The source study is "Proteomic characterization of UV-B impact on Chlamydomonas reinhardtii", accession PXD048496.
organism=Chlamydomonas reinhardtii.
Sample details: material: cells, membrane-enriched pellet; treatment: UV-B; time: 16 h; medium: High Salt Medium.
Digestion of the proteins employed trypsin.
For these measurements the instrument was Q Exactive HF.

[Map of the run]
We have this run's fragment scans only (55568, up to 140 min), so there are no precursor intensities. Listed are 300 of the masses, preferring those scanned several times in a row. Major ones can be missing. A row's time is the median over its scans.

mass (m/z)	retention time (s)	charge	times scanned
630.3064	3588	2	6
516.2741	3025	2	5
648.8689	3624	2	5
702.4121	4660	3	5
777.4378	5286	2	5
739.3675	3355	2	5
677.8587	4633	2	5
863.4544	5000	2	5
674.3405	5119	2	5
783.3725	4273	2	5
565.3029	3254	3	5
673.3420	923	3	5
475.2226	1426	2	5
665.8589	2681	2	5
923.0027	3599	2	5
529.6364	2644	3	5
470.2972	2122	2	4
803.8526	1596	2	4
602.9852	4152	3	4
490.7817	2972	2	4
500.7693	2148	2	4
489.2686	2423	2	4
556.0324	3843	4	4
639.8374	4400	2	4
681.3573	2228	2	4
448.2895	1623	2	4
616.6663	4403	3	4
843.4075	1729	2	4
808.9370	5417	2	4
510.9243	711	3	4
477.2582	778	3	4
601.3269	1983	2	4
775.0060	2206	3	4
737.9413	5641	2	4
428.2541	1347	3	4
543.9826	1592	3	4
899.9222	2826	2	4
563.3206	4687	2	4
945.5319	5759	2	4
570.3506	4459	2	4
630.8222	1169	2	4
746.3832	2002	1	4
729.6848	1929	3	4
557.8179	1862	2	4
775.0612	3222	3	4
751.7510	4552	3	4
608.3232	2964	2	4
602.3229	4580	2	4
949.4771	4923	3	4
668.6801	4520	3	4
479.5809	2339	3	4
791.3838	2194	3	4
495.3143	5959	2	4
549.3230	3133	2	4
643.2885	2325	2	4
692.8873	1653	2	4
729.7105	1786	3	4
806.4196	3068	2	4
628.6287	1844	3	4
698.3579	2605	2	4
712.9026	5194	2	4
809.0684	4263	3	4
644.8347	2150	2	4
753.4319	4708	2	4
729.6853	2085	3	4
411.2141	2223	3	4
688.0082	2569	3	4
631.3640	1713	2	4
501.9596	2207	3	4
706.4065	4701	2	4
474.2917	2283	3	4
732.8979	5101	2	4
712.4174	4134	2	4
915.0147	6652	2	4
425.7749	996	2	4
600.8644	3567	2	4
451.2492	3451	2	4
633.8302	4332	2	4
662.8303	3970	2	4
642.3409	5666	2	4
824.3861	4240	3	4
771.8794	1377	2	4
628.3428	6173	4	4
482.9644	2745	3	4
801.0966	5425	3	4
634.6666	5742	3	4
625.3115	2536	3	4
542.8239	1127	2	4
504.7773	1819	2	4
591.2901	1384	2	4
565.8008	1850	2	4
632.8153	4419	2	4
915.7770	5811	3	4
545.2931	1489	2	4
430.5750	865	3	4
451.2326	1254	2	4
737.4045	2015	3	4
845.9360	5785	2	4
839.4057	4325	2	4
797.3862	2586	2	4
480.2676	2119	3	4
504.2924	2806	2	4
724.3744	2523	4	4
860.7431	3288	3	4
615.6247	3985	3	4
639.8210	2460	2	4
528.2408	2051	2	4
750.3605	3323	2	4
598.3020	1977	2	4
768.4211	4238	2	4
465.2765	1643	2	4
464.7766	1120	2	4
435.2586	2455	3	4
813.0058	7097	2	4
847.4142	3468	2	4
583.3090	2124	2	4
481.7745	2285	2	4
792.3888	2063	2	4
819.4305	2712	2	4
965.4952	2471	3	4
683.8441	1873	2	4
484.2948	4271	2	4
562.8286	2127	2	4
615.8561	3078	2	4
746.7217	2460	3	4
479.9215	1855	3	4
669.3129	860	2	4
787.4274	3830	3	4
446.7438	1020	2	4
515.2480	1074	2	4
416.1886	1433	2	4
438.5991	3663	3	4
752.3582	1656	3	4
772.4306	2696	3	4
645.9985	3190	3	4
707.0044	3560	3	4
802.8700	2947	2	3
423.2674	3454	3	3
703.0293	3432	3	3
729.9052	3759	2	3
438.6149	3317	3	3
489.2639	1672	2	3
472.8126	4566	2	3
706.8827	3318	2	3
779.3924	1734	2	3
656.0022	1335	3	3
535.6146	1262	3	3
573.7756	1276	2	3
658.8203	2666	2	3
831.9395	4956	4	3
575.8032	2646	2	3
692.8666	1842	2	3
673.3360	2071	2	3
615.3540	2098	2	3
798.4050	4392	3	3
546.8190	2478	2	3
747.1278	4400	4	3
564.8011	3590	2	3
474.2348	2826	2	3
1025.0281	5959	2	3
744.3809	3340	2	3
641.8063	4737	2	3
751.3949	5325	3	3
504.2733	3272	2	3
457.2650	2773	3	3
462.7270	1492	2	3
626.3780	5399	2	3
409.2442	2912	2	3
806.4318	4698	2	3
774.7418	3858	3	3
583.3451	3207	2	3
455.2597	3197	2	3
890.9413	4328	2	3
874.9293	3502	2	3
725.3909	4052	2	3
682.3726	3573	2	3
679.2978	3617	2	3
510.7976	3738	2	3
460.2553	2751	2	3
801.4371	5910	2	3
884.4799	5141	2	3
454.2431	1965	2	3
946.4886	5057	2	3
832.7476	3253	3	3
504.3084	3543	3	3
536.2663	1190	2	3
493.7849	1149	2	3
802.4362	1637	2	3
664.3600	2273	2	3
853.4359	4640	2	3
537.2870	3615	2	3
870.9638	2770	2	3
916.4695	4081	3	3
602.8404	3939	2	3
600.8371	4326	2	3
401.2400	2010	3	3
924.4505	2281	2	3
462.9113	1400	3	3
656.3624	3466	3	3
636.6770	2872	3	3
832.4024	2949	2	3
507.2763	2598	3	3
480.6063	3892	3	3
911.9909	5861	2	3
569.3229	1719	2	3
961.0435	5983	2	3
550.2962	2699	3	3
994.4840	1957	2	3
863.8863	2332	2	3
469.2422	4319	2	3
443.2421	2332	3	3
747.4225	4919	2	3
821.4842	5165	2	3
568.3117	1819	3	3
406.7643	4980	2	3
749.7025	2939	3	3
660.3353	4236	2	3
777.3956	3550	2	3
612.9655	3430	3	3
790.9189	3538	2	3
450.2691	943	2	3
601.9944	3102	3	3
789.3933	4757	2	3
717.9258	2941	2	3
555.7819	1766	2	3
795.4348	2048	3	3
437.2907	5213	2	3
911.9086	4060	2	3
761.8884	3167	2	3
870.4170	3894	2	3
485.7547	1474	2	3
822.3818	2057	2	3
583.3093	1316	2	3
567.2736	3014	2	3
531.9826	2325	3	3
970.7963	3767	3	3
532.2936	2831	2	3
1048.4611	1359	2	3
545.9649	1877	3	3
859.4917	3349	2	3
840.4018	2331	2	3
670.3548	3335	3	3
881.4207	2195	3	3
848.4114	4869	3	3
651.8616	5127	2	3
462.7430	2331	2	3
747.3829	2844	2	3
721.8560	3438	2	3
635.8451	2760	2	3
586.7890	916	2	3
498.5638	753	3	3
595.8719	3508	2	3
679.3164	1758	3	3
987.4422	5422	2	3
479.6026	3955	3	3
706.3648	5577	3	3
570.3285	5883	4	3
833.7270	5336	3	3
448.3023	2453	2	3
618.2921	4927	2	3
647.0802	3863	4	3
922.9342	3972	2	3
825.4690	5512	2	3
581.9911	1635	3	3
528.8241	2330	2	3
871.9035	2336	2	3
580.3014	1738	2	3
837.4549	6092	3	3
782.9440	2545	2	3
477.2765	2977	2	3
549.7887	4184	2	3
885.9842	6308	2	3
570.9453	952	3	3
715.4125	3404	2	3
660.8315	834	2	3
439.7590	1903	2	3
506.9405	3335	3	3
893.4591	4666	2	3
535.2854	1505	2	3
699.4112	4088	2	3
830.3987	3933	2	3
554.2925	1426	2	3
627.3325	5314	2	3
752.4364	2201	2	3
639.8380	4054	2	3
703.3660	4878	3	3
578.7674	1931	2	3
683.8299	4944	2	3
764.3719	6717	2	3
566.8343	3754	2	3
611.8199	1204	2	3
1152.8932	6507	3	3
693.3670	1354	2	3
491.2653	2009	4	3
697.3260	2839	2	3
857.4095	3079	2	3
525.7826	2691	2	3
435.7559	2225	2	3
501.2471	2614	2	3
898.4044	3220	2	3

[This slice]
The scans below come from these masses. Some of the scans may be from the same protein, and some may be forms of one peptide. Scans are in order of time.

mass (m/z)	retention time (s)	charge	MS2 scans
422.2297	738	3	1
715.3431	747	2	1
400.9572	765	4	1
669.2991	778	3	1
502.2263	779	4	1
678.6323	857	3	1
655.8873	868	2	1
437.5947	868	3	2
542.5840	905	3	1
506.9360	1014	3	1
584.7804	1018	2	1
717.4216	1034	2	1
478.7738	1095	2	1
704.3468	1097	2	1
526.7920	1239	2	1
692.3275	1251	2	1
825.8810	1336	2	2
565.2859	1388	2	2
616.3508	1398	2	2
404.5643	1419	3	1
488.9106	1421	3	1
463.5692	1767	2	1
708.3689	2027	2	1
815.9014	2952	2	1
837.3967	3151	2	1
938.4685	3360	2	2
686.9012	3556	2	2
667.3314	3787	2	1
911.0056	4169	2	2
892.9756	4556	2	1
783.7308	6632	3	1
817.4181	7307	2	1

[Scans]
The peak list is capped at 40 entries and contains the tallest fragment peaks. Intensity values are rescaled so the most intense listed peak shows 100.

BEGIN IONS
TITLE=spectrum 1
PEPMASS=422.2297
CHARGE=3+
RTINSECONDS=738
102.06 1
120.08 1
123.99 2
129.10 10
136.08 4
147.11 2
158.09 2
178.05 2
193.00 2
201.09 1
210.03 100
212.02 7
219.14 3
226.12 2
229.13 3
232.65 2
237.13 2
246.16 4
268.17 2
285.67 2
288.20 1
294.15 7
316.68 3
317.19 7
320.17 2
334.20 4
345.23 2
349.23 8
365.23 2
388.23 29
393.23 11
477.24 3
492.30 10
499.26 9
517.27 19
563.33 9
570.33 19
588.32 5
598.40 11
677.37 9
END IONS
Suggested sequence: GVHVVANAEAAAR (99%)
From: Metallo-beta-lactamase domain-containing protein (CHLRE_10g442950v5, A8II58)
Fragment ions: immonium E 102.06, a2 129.10, y1-NH3 158.09, AE internal 201.09, y2-NH3 229.13, VH internal 237.13, y2 246.16, b3 294.15, y3 317.19, a4 365.23, y4 388.23, b4 393.23, b5 492.30, y5-H2O 499.26, y5 517.27, b6 563.33, y6 588.32, b7 677.37

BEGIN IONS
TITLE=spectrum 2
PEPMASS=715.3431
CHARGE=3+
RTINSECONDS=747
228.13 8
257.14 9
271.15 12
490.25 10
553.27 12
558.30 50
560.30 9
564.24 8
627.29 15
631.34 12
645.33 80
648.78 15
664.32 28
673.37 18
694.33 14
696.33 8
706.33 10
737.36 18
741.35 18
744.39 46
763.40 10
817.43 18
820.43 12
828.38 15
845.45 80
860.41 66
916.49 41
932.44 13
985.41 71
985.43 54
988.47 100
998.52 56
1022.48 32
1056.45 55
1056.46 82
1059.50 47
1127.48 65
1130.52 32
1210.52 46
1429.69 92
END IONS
Suggested sequence: (-17.03)-QHLQHNEDAATATVSPSAQR (99%)
From: Insulin-degrading enzyme (CHLRE_09g386113v5, A0A2K3DCD4)
Fragment ions: b4 490.25, y5 558.30, b10++ 564.24, b5 627.29, y6 645.33, b6 741.35, y7 744.39, y8 845.45, y9 916.49, b8 985.41, b9 1056.45, b10 1127.48, b11-H2O 1210.52
Probable second peptide in the scan: GVAAAAGAGGDAGEAVGK, 2+, precursor 714.86. Ions: b3 228.13, y6 560.30, y7 631.34, y10 860.41, y12 988.47, y13 1059.50

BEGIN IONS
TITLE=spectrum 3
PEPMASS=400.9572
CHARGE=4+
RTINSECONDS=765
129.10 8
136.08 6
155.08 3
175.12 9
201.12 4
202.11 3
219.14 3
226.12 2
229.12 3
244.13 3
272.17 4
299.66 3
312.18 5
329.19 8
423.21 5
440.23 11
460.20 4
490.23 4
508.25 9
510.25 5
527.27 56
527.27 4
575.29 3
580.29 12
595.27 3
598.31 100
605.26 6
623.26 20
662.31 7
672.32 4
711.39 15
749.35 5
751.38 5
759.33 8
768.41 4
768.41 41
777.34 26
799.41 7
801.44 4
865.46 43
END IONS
Suggested sequence: IDTDKYPGIASQHR (99%)
From: Thioredoxin y (TRXy, Q84XS2)
Fragment ions: immonium Y 136.08, PG internal 155.08, y1 175.12, a2 201.12, b2 229.12, DK internal 244.13, y5++ 299.66, y2 312.18, y3-NH3 423.21, y3 440.23, DTDK internal 460.20, y4-NH3 510.25, y4 527.27, y5-H2O 580.29, y5 598.31, y6 711.39, y7-NH3 751.38, y7 768.41, y8 865.46

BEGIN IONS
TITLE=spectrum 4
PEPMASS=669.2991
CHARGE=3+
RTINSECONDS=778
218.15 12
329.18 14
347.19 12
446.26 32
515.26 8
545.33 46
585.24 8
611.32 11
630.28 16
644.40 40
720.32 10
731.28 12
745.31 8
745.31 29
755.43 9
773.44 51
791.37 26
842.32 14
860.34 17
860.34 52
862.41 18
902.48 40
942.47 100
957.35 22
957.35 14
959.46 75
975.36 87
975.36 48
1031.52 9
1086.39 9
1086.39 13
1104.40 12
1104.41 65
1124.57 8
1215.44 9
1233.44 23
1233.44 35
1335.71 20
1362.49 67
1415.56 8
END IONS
Suggested sequence: KRDDDDDDEEEVVVEAK (99%)
From: Nucleolar protein 56 (CHLRE_12g525200v5, A0A2K3D4E7)
Fragment ions: y2 218.15, y3-H2O 329.18, y3 347.19, y4 446.26, b4 515.26, y5 545.33, b5 630.28, y6 644.40, b12++ 731.28, b6 745.31, y7-H2O 755.43, y7 773.44, b7-H2O 842.32, b7 860.34, y8 902.48, b8-H2O 957.35, b8 975.36, y9 1031.52, b9-H2O 1086.39, b9 1104.40, b10-H2O 1215.44, b10 1233.44, b11 1362.49

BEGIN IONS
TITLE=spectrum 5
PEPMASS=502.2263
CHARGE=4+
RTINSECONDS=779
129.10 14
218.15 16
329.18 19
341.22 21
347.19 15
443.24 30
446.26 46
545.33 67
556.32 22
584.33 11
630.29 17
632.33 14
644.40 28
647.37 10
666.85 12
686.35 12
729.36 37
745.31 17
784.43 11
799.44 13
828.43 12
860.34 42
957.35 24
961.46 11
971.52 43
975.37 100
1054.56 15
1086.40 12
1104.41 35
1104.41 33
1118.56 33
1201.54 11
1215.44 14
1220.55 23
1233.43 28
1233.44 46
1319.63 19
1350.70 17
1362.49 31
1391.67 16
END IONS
The same neutral mass as scan 4, at another charge and at about the same time. Recurring here: that scan's b9, b10, b11, y2, y3, y4, y5 and y6.
Suggested sequence: KRDDDDDDEEEVVVEAK (99%)
From: Nucleolar protein 56 (CHLRE_12g525200v5, A0A2K3D4E7)
Fragment ions: y1-H2O 129.10, y2 218.15, y3-H2O 329.18, y3 347.19, y8-NH3++ 443.24, y4 446.26, y5 545.33, b5 630.29, y6 644.40, b6 745.31, b7 860.34, b8-H2O 957.35, b8 975.37, b9-H2O 1086.40, b9 1104.41, b10-H2O 1215.44, b10 1233.44, b11 1362.49

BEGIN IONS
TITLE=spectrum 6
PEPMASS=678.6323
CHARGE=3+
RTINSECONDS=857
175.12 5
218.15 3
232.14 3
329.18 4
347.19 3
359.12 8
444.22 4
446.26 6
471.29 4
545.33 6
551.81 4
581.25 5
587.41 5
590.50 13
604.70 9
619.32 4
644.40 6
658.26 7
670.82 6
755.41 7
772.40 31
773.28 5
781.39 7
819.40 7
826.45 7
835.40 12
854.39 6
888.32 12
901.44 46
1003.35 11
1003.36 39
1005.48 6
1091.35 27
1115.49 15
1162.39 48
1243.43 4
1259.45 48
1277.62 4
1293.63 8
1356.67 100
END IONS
Suggested sequence: unassigned

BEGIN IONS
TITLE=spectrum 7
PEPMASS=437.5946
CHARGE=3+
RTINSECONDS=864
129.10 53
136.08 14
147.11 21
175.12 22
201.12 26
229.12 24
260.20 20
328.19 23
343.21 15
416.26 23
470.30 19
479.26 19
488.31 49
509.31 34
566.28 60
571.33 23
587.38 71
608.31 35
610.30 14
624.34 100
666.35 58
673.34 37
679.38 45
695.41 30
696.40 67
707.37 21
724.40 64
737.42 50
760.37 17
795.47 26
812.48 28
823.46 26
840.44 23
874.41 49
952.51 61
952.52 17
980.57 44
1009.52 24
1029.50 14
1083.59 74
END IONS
Suggested sequence: (-17.03)-QKKEQVVEVLK (99%)
From: Uncharacterized protein (CHLRE_06g272850v5, A8HVP7)
Fragment ions: y1-H2O 129.10, y1 147.11, y2 260.20, VVE internal 328.19, y4-H2O 470.30, b4-H2O 479.26, y4 488.31, y5 587.38, b5-NH3 608.31, a6 696.40, b6-NH3 707.37, b6 724.40, a7 795.47, b7 823.46, b8 952.51

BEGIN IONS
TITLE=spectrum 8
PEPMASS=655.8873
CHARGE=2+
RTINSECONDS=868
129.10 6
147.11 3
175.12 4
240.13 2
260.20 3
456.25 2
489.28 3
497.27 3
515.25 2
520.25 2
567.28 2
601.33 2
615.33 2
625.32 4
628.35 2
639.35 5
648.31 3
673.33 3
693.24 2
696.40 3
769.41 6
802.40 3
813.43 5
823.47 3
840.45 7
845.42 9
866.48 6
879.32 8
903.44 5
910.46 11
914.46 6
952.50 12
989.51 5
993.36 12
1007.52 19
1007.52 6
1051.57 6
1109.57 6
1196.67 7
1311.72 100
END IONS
The same neutral mass as scan 7, in a different charge state and at about the same time. The peaks in common include that scan's b7, b8, y1 and y2.
Suggested sequence: (-17.03)-QKKEQVVEVLK (90%)
From: Uncharacterized protein (CHLRE_06g272850v5, A8HVP7)
Fragment ions: y1-H2O 129.10, y1 147.11, b2 240.13, y2 260.20, b4 497.27, b5 625.32, b7 823.47, b8 952.50, b9 1051.57

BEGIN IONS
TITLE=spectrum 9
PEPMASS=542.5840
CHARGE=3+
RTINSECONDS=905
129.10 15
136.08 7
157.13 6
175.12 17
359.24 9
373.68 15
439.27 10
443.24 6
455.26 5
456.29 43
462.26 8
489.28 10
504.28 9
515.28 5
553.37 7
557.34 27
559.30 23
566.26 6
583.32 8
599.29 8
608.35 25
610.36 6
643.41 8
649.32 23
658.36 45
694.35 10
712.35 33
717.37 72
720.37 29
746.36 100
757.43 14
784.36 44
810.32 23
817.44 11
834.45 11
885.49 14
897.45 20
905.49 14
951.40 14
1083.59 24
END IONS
Suggested sequence: DKYC(+57.02)GDAVC(+57.02)TPAIR (90%)
From: FAD-binding domain-containing protein (CHLRE_16g690431v5, A8JAG1)
Fragment ions: immonium Y 136.08, y1 175.12, y3 359.24, y4-NH3 439.27, y4 456.29, y5 557.34, y6 717.37, b7 810.32

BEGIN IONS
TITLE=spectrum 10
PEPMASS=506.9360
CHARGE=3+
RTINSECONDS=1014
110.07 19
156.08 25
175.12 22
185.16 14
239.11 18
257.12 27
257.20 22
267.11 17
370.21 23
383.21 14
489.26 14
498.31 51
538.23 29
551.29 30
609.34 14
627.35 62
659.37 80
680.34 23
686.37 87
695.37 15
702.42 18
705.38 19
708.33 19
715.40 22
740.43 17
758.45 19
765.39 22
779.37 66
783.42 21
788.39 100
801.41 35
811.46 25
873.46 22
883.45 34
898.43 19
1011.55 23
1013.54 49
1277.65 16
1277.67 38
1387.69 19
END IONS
Suggested sequence: LQHEAEALEKLTH (99%)
From: Uncharacterized protein (CHLRE_06g293850v5, A8JFK6)
Fragment ions: immonium H 110.07, y1 156.08, y2-H2O 239.11, y2 257.12, y3 370.21, y4 498.31, y5-H2O 609.34, y5 627.35, a6 680.34, b6 708.33, y6 740.43, b7 779.37, y7 811.46, y9 1011.55, y11 1277.65, y12-H2O 1387.69

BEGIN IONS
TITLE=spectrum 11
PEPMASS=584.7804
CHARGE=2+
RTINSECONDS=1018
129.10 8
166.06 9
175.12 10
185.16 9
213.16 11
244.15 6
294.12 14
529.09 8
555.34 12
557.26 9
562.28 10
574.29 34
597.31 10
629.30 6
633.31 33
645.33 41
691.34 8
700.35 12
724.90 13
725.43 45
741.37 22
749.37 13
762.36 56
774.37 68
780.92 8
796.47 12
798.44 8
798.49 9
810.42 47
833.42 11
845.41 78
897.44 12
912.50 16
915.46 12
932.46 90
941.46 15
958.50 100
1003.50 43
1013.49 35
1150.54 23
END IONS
Suggested sequence: (+27.99)-HAGLEAAVC(+57.02)GR (90%)
From: RAP domain-containing protein (CHLRE_15g638050v5, A0A2K3CWT5)
Fragment ions: b1 166.06, y1 175.12, b3 294.12, y5 562.28, y6 633.31, y7 762.36, y9 932.46, y10 1003.50

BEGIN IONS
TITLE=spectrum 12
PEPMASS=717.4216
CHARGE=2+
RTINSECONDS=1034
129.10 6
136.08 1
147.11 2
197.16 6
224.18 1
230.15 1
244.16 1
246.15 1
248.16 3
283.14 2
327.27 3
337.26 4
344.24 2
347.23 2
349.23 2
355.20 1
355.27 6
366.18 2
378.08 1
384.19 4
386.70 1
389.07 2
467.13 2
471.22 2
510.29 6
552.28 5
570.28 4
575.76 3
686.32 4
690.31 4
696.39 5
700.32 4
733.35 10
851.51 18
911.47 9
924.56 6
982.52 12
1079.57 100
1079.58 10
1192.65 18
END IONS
Suggested sequence: KILPANTSVYVTK (99%)
From: Uncharacterized protein (CHLRE_06g272850v5, A8HVP7)
Fragment ions: y1-H2O 129.10, immonium Y 136.08, y1 147.11, b2-H2O 224.18, y2-H2O 230.15, y2 248.16, PAN internal 283.14, a3 327.27, b3-H2O 337.26, y3 347.23, b3 355.27, PANT internal 384.19, PANTS internal 471.22, y4 510.29, PANTSV internal 570.28, y6 696.39, y9 982.52, y10 1079.57, y11 1192.65

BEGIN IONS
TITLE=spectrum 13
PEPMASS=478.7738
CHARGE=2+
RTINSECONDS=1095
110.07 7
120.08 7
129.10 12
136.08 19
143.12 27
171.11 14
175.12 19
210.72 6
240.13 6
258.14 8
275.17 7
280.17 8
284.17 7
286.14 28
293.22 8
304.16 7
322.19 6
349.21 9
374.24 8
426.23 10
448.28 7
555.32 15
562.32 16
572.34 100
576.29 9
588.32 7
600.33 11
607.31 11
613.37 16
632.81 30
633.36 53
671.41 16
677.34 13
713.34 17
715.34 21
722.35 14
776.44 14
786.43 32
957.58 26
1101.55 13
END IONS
Suggested sequence: GLDVPTVQK (99%)
From: Uncharacterized protein (CHLRE_06g272850v5, A8HVP7)
Fragment ions: y1-H2O 129.10, a2 143.12, b2 171.11, a3 258.14, y2 275.17, b3 286.14, y3 374.24, PTVQ internal 426.23, y5 572.34, y6 671.41, y7 786.43

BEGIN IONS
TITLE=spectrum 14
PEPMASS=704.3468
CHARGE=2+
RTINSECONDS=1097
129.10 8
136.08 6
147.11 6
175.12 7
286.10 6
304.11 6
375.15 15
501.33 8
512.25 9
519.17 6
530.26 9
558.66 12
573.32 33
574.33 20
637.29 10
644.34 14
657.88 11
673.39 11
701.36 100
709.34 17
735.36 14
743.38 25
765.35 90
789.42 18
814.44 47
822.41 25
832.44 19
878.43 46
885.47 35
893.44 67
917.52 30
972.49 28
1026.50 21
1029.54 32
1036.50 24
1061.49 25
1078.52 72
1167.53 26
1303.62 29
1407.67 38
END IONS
Suggested sequence: LGSGGSALGAVESM(+15.99)R (90%)
From: RNA-editing substrate-binding complex 6 protein domain-containing protein (CHLRE_09g386200v5, A0A2K3DCD9)
Fragment ions: y1 175.12, b7-H2O 512.25, b7 530.26, y5 637.29, y7 765.35, y8-CH4SO 814.44, y8 878.43, y9-CH4SO 885.47, y10 1036.50, parent 1407.67

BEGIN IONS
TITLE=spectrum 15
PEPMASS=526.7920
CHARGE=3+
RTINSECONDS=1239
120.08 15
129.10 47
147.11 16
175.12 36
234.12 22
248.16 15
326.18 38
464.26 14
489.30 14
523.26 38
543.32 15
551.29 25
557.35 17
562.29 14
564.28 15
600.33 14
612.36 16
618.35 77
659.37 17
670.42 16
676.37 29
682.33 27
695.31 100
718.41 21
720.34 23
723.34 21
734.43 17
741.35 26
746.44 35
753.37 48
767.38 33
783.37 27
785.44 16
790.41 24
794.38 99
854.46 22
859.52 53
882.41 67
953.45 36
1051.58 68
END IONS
Suggested sequence: unidentified
Several fragments fit a peptide of similar m/z: VAEAMSAAFR, 2+, precursor 526.76. Ions: y1 175.12, y4 464.26, y5 551.29, y7 753.37, y8 882.41, y9 953.45

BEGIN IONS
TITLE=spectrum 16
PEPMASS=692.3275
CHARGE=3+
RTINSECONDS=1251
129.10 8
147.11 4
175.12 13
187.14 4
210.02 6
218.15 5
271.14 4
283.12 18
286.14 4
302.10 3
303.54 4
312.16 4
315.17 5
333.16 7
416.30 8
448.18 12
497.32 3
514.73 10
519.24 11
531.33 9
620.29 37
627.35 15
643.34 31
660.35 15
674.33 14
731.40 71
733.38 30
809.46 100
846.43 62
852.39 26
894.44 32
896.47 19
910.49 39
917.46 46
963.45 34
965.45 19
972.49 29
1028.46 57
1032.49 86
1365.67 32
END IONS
Suggested sequence: GGLSEEHLAAM(+15.99)TEITGDEAK (99%)
From: Nucleolar protein 56 (CHLRE_12g525200v5, A0A2K3D4E7)
Fragment ions: y1-H2O 129.10, y1 147.11, y2 218.15, b4 315.17, y5 519.24, y6 620.29, y13-H2O++ 674.33, y7 733.38, b9 894.44, y9 963.45, y13 1365.67

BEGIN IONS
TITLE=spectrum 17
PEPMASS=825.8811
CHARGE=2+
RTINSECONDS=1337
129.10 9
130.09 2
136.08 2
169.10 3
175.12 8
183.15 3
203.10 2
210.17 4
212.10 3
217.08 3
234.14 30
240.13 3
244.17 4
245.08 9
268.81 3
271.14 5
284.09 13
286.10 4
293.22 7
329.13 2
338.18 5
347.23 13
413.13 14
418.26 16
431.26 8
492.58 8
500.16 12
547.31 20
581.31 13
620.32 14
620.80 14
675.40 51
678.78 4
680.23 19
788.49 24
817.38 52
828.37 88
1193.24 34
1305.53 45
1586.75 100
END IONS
Suggested sequence: (-17.03)-QGDESTDM(+15.99)IKEAISK (99%)
From: Uncharacterized protein (CHLRE_12g534600v5, A8IVN6)
Fragment ions: y1-H2O 129.10, y1-NH3 130.09, y2 234.14, b3 284.09, y3 347.23, b4 413.13, y4 418.26, b5 500.16, y5 547.31, y6 675.40

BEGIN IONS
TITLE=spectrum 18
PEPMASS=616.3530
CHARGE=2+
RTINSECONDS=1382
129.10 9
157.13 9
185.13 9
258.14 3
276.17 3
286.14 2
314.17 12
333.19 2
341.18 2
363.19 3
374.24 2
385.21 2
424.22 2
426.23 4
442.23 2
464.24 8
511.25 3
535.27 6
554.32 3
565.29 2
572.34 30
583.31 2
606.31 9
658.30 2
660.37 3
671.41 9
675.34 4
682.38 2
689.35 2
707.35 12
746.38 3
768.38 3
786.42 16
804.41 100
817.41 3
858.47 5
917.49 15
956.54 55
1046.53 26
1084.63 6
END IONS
Against scan 13, the neutral mass is about 275.16 Da heavier. Recurring here: that scan's y3, y5 and y6.
Suggested sequence: FKGLDVPTVQK (99%)
From: Uncharacterized protein (CHLRE_06g272850v5, A8HVP7)
Fragment ions: y1-H2O 129.10, y2-NH3 258.14, b2 276.17, GLD internal 286.14, b3 333.19, y3 374.24, y7-NH3++ 385.21, PTVQ internal 426.23, y5-H2O 554.32, y5 572.34, b6 660.37, y6 671.41, b8 858.47, y9 956.54, y10 1084.63

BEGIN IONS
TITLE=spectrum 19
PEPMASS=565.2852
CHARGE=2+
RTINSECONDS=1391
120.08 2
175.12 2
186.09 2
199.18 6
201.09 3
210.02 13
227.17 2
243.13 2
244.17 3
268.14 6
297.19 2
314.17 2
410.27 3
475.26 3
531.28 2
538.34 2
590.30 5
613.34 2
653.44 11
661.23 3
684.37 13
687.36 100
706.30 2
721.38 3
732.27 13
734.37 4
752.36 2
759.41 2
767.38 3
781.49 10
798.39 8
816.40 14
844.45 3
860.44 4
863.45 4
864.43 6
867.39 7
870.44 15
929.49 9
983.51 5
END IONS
Suggested sequence: EALEPGTAWR (99%)
From: Uncharacterized protein (CHLRE_06g293850v5, A8JFK6)
Fragment ions: y1 175.12, b2 201.09, LE internal 243.13, b3 314.17, y5 590.30, y6 687.36, y7-H2O 798.39, y7 816.40, y8 929.49

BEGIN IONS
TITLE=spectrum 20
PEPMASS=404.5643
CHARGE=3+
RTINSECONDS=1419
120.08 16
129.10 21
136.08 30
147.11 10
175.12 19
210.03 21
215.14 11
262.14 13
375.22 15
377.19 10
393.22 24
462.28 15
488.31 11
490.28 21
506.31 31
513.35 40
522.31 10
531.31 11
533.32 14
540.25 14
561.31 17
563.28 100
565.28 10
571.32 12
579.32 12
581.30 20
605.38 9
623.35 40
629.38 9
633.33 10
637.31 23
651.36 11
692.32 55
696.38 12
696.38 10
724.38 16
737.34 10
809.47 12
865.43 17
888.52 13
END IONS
Suggested sequence: (-17.03)-QKLHAYLLDK (98%)
From: Nucleolar protein 56 (CHLRE_12g525200v5, A0A2K3D4E7)
Fragment ions: y1-H2O 129.10, immonium Y 136.08, y1 147.11, y2 262.14, y3 375.22, a4 462.28, y4 488.31, b4 490.28, a5 533.32, b5 561.31, y5 651.36, a6 696.38, b6 724.38

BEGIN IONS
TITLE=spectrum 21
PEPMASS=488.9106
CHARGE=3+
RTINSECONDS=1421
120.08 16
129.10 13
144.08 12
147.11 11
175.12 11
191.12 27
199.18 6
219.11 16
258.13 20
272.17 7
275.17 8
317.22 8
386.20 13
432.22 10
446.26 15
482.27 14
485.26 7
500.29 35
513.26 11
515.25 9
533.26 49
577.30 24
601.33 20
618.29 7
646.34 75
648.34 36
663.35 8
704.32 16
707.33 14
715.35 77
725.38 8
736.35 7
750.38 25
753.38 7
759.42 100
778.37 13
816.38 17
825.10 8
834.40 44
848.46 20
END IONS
Suggested sequence: KNASVMGEAMEAVK (99%)
From: Nucleolar protein 56 (CHLRE_12g525200v5, A0A2K3D4E7)
Fragment ions: y1-H2O 129.10, y1 147.11, y3 317.22, y4 446.26, b5-H2O 482.27, b5 500.29, y5 577.30, y6 648.34, y8-H2O 816.38, y8 834.40

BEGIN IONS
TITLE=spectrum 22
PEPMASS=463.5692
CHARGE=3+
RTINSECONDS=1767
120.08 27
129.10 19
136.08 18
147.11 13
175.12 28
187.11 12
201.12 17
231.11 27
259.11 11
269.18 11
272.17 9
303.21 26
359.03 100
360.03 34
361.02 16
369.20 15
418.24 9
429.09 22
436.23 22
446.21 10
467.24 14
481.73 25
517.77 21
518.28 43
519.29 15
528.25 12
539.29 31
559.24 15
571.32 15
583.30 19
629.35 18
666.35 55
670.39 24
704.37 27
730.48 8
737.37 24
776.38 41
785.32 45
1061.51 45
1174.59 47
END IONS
Suggested sequence: VDIVADWSDGRR (85%)
From: RAP domain-containing protein (CHLRE_15g638050v5, A0A2K3CWT5)
Fragment ions: y1 175.12, a2 187.11, y7++ 446.21, y8++ 481.73, y6 776.38, y9 1061.51, y10 1174.59

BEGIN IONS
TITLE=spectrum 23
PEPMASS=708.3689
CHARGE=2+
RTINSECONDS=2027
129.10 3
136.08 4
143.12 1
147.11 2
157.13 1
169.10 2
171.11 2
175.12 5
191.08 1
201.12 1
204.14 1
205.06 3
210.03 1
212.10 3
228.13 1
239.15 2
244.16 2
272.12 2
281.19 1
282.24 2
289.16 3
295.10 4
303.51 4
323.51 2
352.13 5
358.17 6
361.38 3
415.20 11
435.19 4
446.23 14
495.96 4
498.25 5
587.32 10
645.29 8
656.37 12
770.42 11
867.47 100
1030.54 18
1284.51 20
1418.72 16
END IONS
Suggested sequence: IGVDYPNPIPSSR as its M+1 isotope (99%)
From: Cryptochrome DASH (CHLRE_02g078939v5, A0A2K3E0E6)
Fragment ions: immonium Y 136.08, a2 143.12, b2 171.11, y1 175.12, PN internal 212.10, GVD internal 272.12, GVDY internal 435.19, y4 446.23, y6 656.37, y7 770.42, y8 867.47, y9 1030.54

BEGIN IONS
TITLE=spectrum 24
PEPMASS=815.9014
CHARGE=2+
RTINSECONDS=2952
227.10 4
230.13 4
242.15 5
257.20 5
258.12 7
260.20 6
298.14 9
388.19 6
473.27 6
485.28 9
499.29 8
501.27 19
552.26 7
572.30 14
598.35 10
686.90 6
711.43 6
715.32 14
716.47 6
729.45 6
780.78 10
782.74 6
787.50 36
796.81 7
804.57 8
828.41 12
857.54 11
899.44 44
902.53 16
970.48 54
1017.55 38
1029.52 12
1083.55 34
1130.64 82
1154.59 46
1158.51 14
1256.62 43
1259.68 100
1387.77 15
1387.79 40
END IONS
Suggested sequence: YSPEALAALYGSSSSK (90%)
From: AAA+ ATPase domain-containing protein (CHLRE_17g739752v5, A0A2K3CRM9)
Fragment ions: PEA internal 298.14, y6 552.26, y7 715.32, y8 828.41, y9 899.44, y10 970.48, y12 1154.59
Probable second peptide in the scan: LQKELDDATLLLTR, 2+, precursor 814.97. Ions: b2 242.15, b4 499.29, y7 787.50, y8 902.53, y9 1017.55, y10 1130.64, y11 1259.68, y12 1387.77

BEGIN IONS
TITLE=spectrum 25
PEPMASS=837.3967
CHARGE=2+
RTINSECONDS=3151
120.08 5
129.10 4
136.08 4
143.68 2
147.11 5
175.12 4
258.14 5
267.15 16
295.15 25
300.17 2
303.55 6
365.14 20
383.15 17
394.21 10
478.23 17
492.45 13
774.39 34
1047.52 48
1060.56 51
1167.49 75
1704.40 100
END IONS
Suggested sequence: FFVLDEC(+57.02)DKMLEK (90%)
From: RNA helicase (CHLRE_17g719000v5, A8JIJ1)
Fragment ions: immonium F 120.08, y1-H2O 129.10, y1 147.11, y2-H2O 258.14, a2 267.15, b2 295.15, b3 394.21, y9 1167.49

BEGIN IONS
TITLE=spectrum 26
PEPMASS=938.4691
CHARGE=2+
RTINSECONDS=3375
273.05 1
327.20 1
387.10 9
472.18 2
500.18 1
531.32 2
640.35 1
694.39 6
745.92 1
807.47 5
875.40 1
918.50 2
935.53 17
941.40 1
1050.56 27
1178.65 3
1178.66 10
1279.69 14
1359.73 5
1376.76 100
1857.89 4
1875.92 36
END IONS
Suggested sequence: C(+39.99)ENLPTKDQLYATIAR (75%)
From: Uncharacterized protein (CHLRE_06g272850v5, A8HVP7), if the peptide is right
Fragment ions: b2 273.05, PTK internal 327.20, b3 387.10, a4 472.18, b4 500.18, y5 531.32, y11++ 640.35, y6 694.39, y7 807.47, y8-NH3 918.50, y8 935.53, b8 941.40, y9 1050.56, y10 1178.65, y11 1279.69, y12-NH3 1359.73, y12 1376.76, parent 1875.92

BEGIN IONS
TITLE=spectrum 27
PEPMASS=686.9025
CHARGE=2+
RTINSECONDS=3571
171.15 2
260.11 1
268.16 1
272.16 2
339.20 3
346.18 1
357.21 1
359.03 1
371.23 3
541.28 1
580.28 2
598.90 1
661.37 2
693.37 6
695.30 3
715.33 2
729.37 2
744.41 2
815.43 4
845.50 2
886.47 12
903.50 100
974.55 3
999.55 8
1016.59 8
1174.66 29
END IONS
Suggested sequence: VVSALPLLGQGYR (90%)
From: RNA-editing substrate-binding complex 6 protein domain-containing protein (CHLRE_09g386200v5, A0A2K3DCD9)
Fragment ions: a2 171.15, b3-H2O 268.16, b4-H2O 339.20, b4 357.21, VSAL internal 371.23, y5 580.28, y6 693.37, y8-NH3 886.47, y8 903.50, y9-NH3 999.55, y9 1016.59, y11 1174.66

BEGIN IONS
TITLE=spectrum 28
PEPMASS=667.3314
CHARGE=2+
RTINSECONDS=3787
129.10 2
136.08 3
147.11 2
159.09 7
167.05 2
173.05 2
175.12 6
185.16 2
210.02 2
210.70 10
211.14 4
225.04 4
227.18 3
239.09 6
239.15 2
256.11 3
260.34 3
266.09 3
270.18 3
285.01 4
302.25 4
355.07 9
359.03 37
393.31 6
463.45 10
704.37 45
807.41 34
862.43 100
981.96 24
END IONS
Suggested sequence: GDLWSAPFGEVR (80%)
From: Cytoplasmic dynein 2 heavy chain 1 (DHC1B, Q9SMH5), if the peptide is right
Fragment ions: immonium W 159.09, b2 173.05, y1 175.12, y6 704.37, y8 862.43

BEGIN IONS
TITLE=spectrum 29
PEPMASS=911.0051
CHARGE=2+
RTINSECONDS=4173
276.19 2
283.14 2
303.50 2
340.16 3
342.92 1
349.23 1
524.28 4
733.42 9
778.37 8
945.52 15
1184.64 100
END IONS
Suggested sequence: LAGPGQLPAAPDGVALAFR (60%)
From: AAA+ ATPase domain-containing protein (CHLRE_17g739752v5, A0A2K3CRM9), if the peptide is right
Fragment ions: PGQ internal 283.14, GPGQ internal 340.16, b6 524.28, y7 733.42, y9 945.52, y12 1184.64

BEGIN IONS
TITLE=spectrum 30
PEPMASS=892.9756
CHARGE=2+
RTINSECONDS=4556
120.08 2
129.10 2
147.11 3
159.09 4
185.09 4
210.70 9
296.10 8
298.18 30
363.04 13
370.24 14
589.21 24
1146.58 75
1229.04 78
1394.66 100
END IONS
Suggested sequence: SPLIIDPSTQASEWLK (90%)
From: Cytoplasmic dynein 2 heavy chain 1 (DHC1B, Q9SMH5)
Fragment ions: y1-H2O 129.10, y1 147.11, immonium W 159.09, b2 185.09, b3 298.18, y10 1146.58

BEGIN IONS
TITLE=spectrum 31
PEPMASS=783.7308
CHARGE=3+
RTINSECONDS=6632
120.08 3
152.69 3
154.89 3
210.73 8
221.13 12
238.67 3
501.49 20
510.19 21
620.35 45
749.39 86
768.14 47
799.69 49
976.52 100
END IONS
Suggested sequence: SSM(+15.99)GQDISPIDLLNIEVFAQR (60%)
From: Nucleolar protein 56 (CHLRE_12g525200v5, A0A2K3D4E7), if the peptide is right
Fragment ions: immonium F 120.08, y5 620.35, y6 749.39, y8 976.52

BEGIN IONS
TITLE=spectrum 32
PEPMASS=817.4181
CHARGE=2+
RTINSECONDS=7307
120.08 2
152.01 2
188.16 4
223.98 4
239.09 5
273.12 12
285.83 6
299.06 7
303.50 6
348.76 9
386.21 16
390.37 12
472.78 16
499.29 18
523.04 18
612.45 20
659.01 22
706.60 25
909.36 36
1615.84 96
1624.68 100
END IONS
Suggested sequence: not identified

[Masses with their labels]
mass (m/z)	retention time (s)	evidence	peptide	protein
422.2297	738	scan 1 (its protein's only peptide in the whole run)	GVHVVANAEAAAR	Metallo-beta-lactamase domain-containing protein (A8II58) (rests on one peptide)
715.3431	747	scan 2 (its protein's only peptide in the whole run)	(-17.03)-QHLQHNEDAATATVSPSAQR	Insulin-degrading enzyme (A0A2K3DCD4) (rests on one peptide)
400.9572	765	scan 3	IDTDKYPGIASQHR	TRXy
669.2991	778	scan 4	KRDDDDDDEEEVVVEAK	Nucleolar protein 56 (A0A2K3D4E7)
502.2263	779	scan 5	KRDDDDDDEEEVVVEAK	Nucleolar protein 56 (A0A2K3D4E7)
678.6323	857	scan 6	not assigned	-
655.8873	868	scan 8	(-17.03)-QKKEQVVEVLK	Uncharacterized protein (A8HVP7)
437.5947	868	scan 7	(-17.03)-QKKEQVVEVLK	Uncharacterized protein (A8HVP7)
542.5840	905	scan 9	DKYC(+57.02)GDAVC(+57.02)TPAIR	FAD-binding domain-containing protein (A8JAG1)
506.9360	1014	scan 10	LQHEAEALEKLTH	Uncharacterized protein (A8JFK6)
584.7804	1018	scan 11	(+27.99)-HAGLEAAVC(+57.02)GR	RAP domain-containing protein (A0A2K3CWT5)
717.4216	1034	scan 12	KILPANTSVYVTK	Uncharacterized protein (A8HVP7)
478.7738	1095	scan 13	GLDVPTVQK	Uncharacterized protein (A8HVP7)
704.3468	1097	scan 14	LGSGGSALGAVESM(+15.99)R	RNA-editing substrate-binding complex 6 protein domain-containing protein (A0A2K3DCD9)
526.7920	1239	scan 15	not assigned	-
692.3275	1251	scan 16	GGLSEEHLAAM(+15.99)TEITGDEAK	Nucleolar protein 56 (A0A2K3D4E7)
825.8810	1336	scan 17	(-17.03)-QGDESTDM(+15.99)IKEAISK	Uncharacterized protein (A8IVN6)
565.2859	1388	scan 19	EALEPGTAWR	Uncharacterized protein (A8JFK6)
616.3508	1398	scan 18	FKGLDVPTVQK	Uncharacterized protein (A8HVP7)
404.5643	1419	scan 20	(-17.03)-QKLHAYLLDK	Nucleolar protein 56 (A0A2K3D4E7)
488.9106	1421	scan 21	KNASVMGEAMEAVK	Nucleolar protein 56 (A0A2K3D4E7)
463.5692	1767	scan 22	VDIVADWSDGRR	RAP domain-containing protein (A0A2K3CWT5)
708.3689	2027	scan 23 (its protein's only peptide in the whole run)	IGVDYPNPIPSSR as its M+1 isotope	Cryptochrome DASH (A0A2K3E0E6) (rests on one peptide)
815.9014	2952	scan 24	YSPEALAALYGSSSSK	AAA+ ATPase domain-containing protein (A0A2K3CRM9)
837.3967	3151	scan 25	FFVLDEC(+57.02)DKMLEK	RNA helicase (A8JIJ1)
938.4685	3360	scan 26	C(+39.99)ENLPTKDQLYATIAR (uncertain)	Uncharacterized protein (A8HVP7), if the peptide is right
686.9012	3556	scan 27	VVSALPLLGQGYR	RNA-editing substrate-binding complex 6 protein domain-containing protein (A0A2K3DCD9)
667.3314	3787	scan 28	GDLWSAPFGEVR (uncertain)	DHC1B, if the peptide is right
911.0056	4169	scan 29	LAGPGQLPAAPDGVALAFR (uncertain)	AAA+ ATPase domain-containing protein (A0A2K3CRM9), if the peptide is right
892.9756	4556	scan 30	SPLIIDPSTQASEWLK	DHC1B
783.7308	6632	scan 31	SSM(+15.99)GQDISPIDLLNIEVFAQR (uncertain)	Nucleolar protein 56 (A0A2K3D4E7), if the peptide is right
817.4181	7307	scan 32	not assigned	-

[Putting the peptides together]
- Scans 4, 5, 16, 20 and 21: 4 peptides of Nucleolar protein 56 (CHLRE_12g525200v5, A0A2K3D4E7). These scans cover residues 223-242, 281-290, 418-431 and 455-471 of its 503 residues. Scan 31 may belong here too.
- Scans 7, 8, 12, 13 and 18: 4 peptides of Uncharacterized protein (CHLRE_06g272850v5, A8HVP7). These scans cover residues 39-49, 63-73 and 76-88 of its 235 residues. Scan 26 may belong here too.
- Scans 10 and 19: 2 peptides of Uncharacterized protein (CHLRE_06g293850v5, A8JFK6). These scans cover residues 229-238 and 267-279 of its 279 residues.
- Scans 11 and 22: 2 peptides of RAP domain-containing protein (CHLRE_15g638050v5, A0A2K3CWT5). These scans cover residues 615-625 and 766-777 of its 962 residues.
- Scans 14 and 27: 2 peptides of RNA-editing substrate-binding complex 6 protein domain-containing protein (CHLRE_09g386200v5, A0A2K3DCD9). These scans cover residues 492-506 and 630-642 of its 689 residues.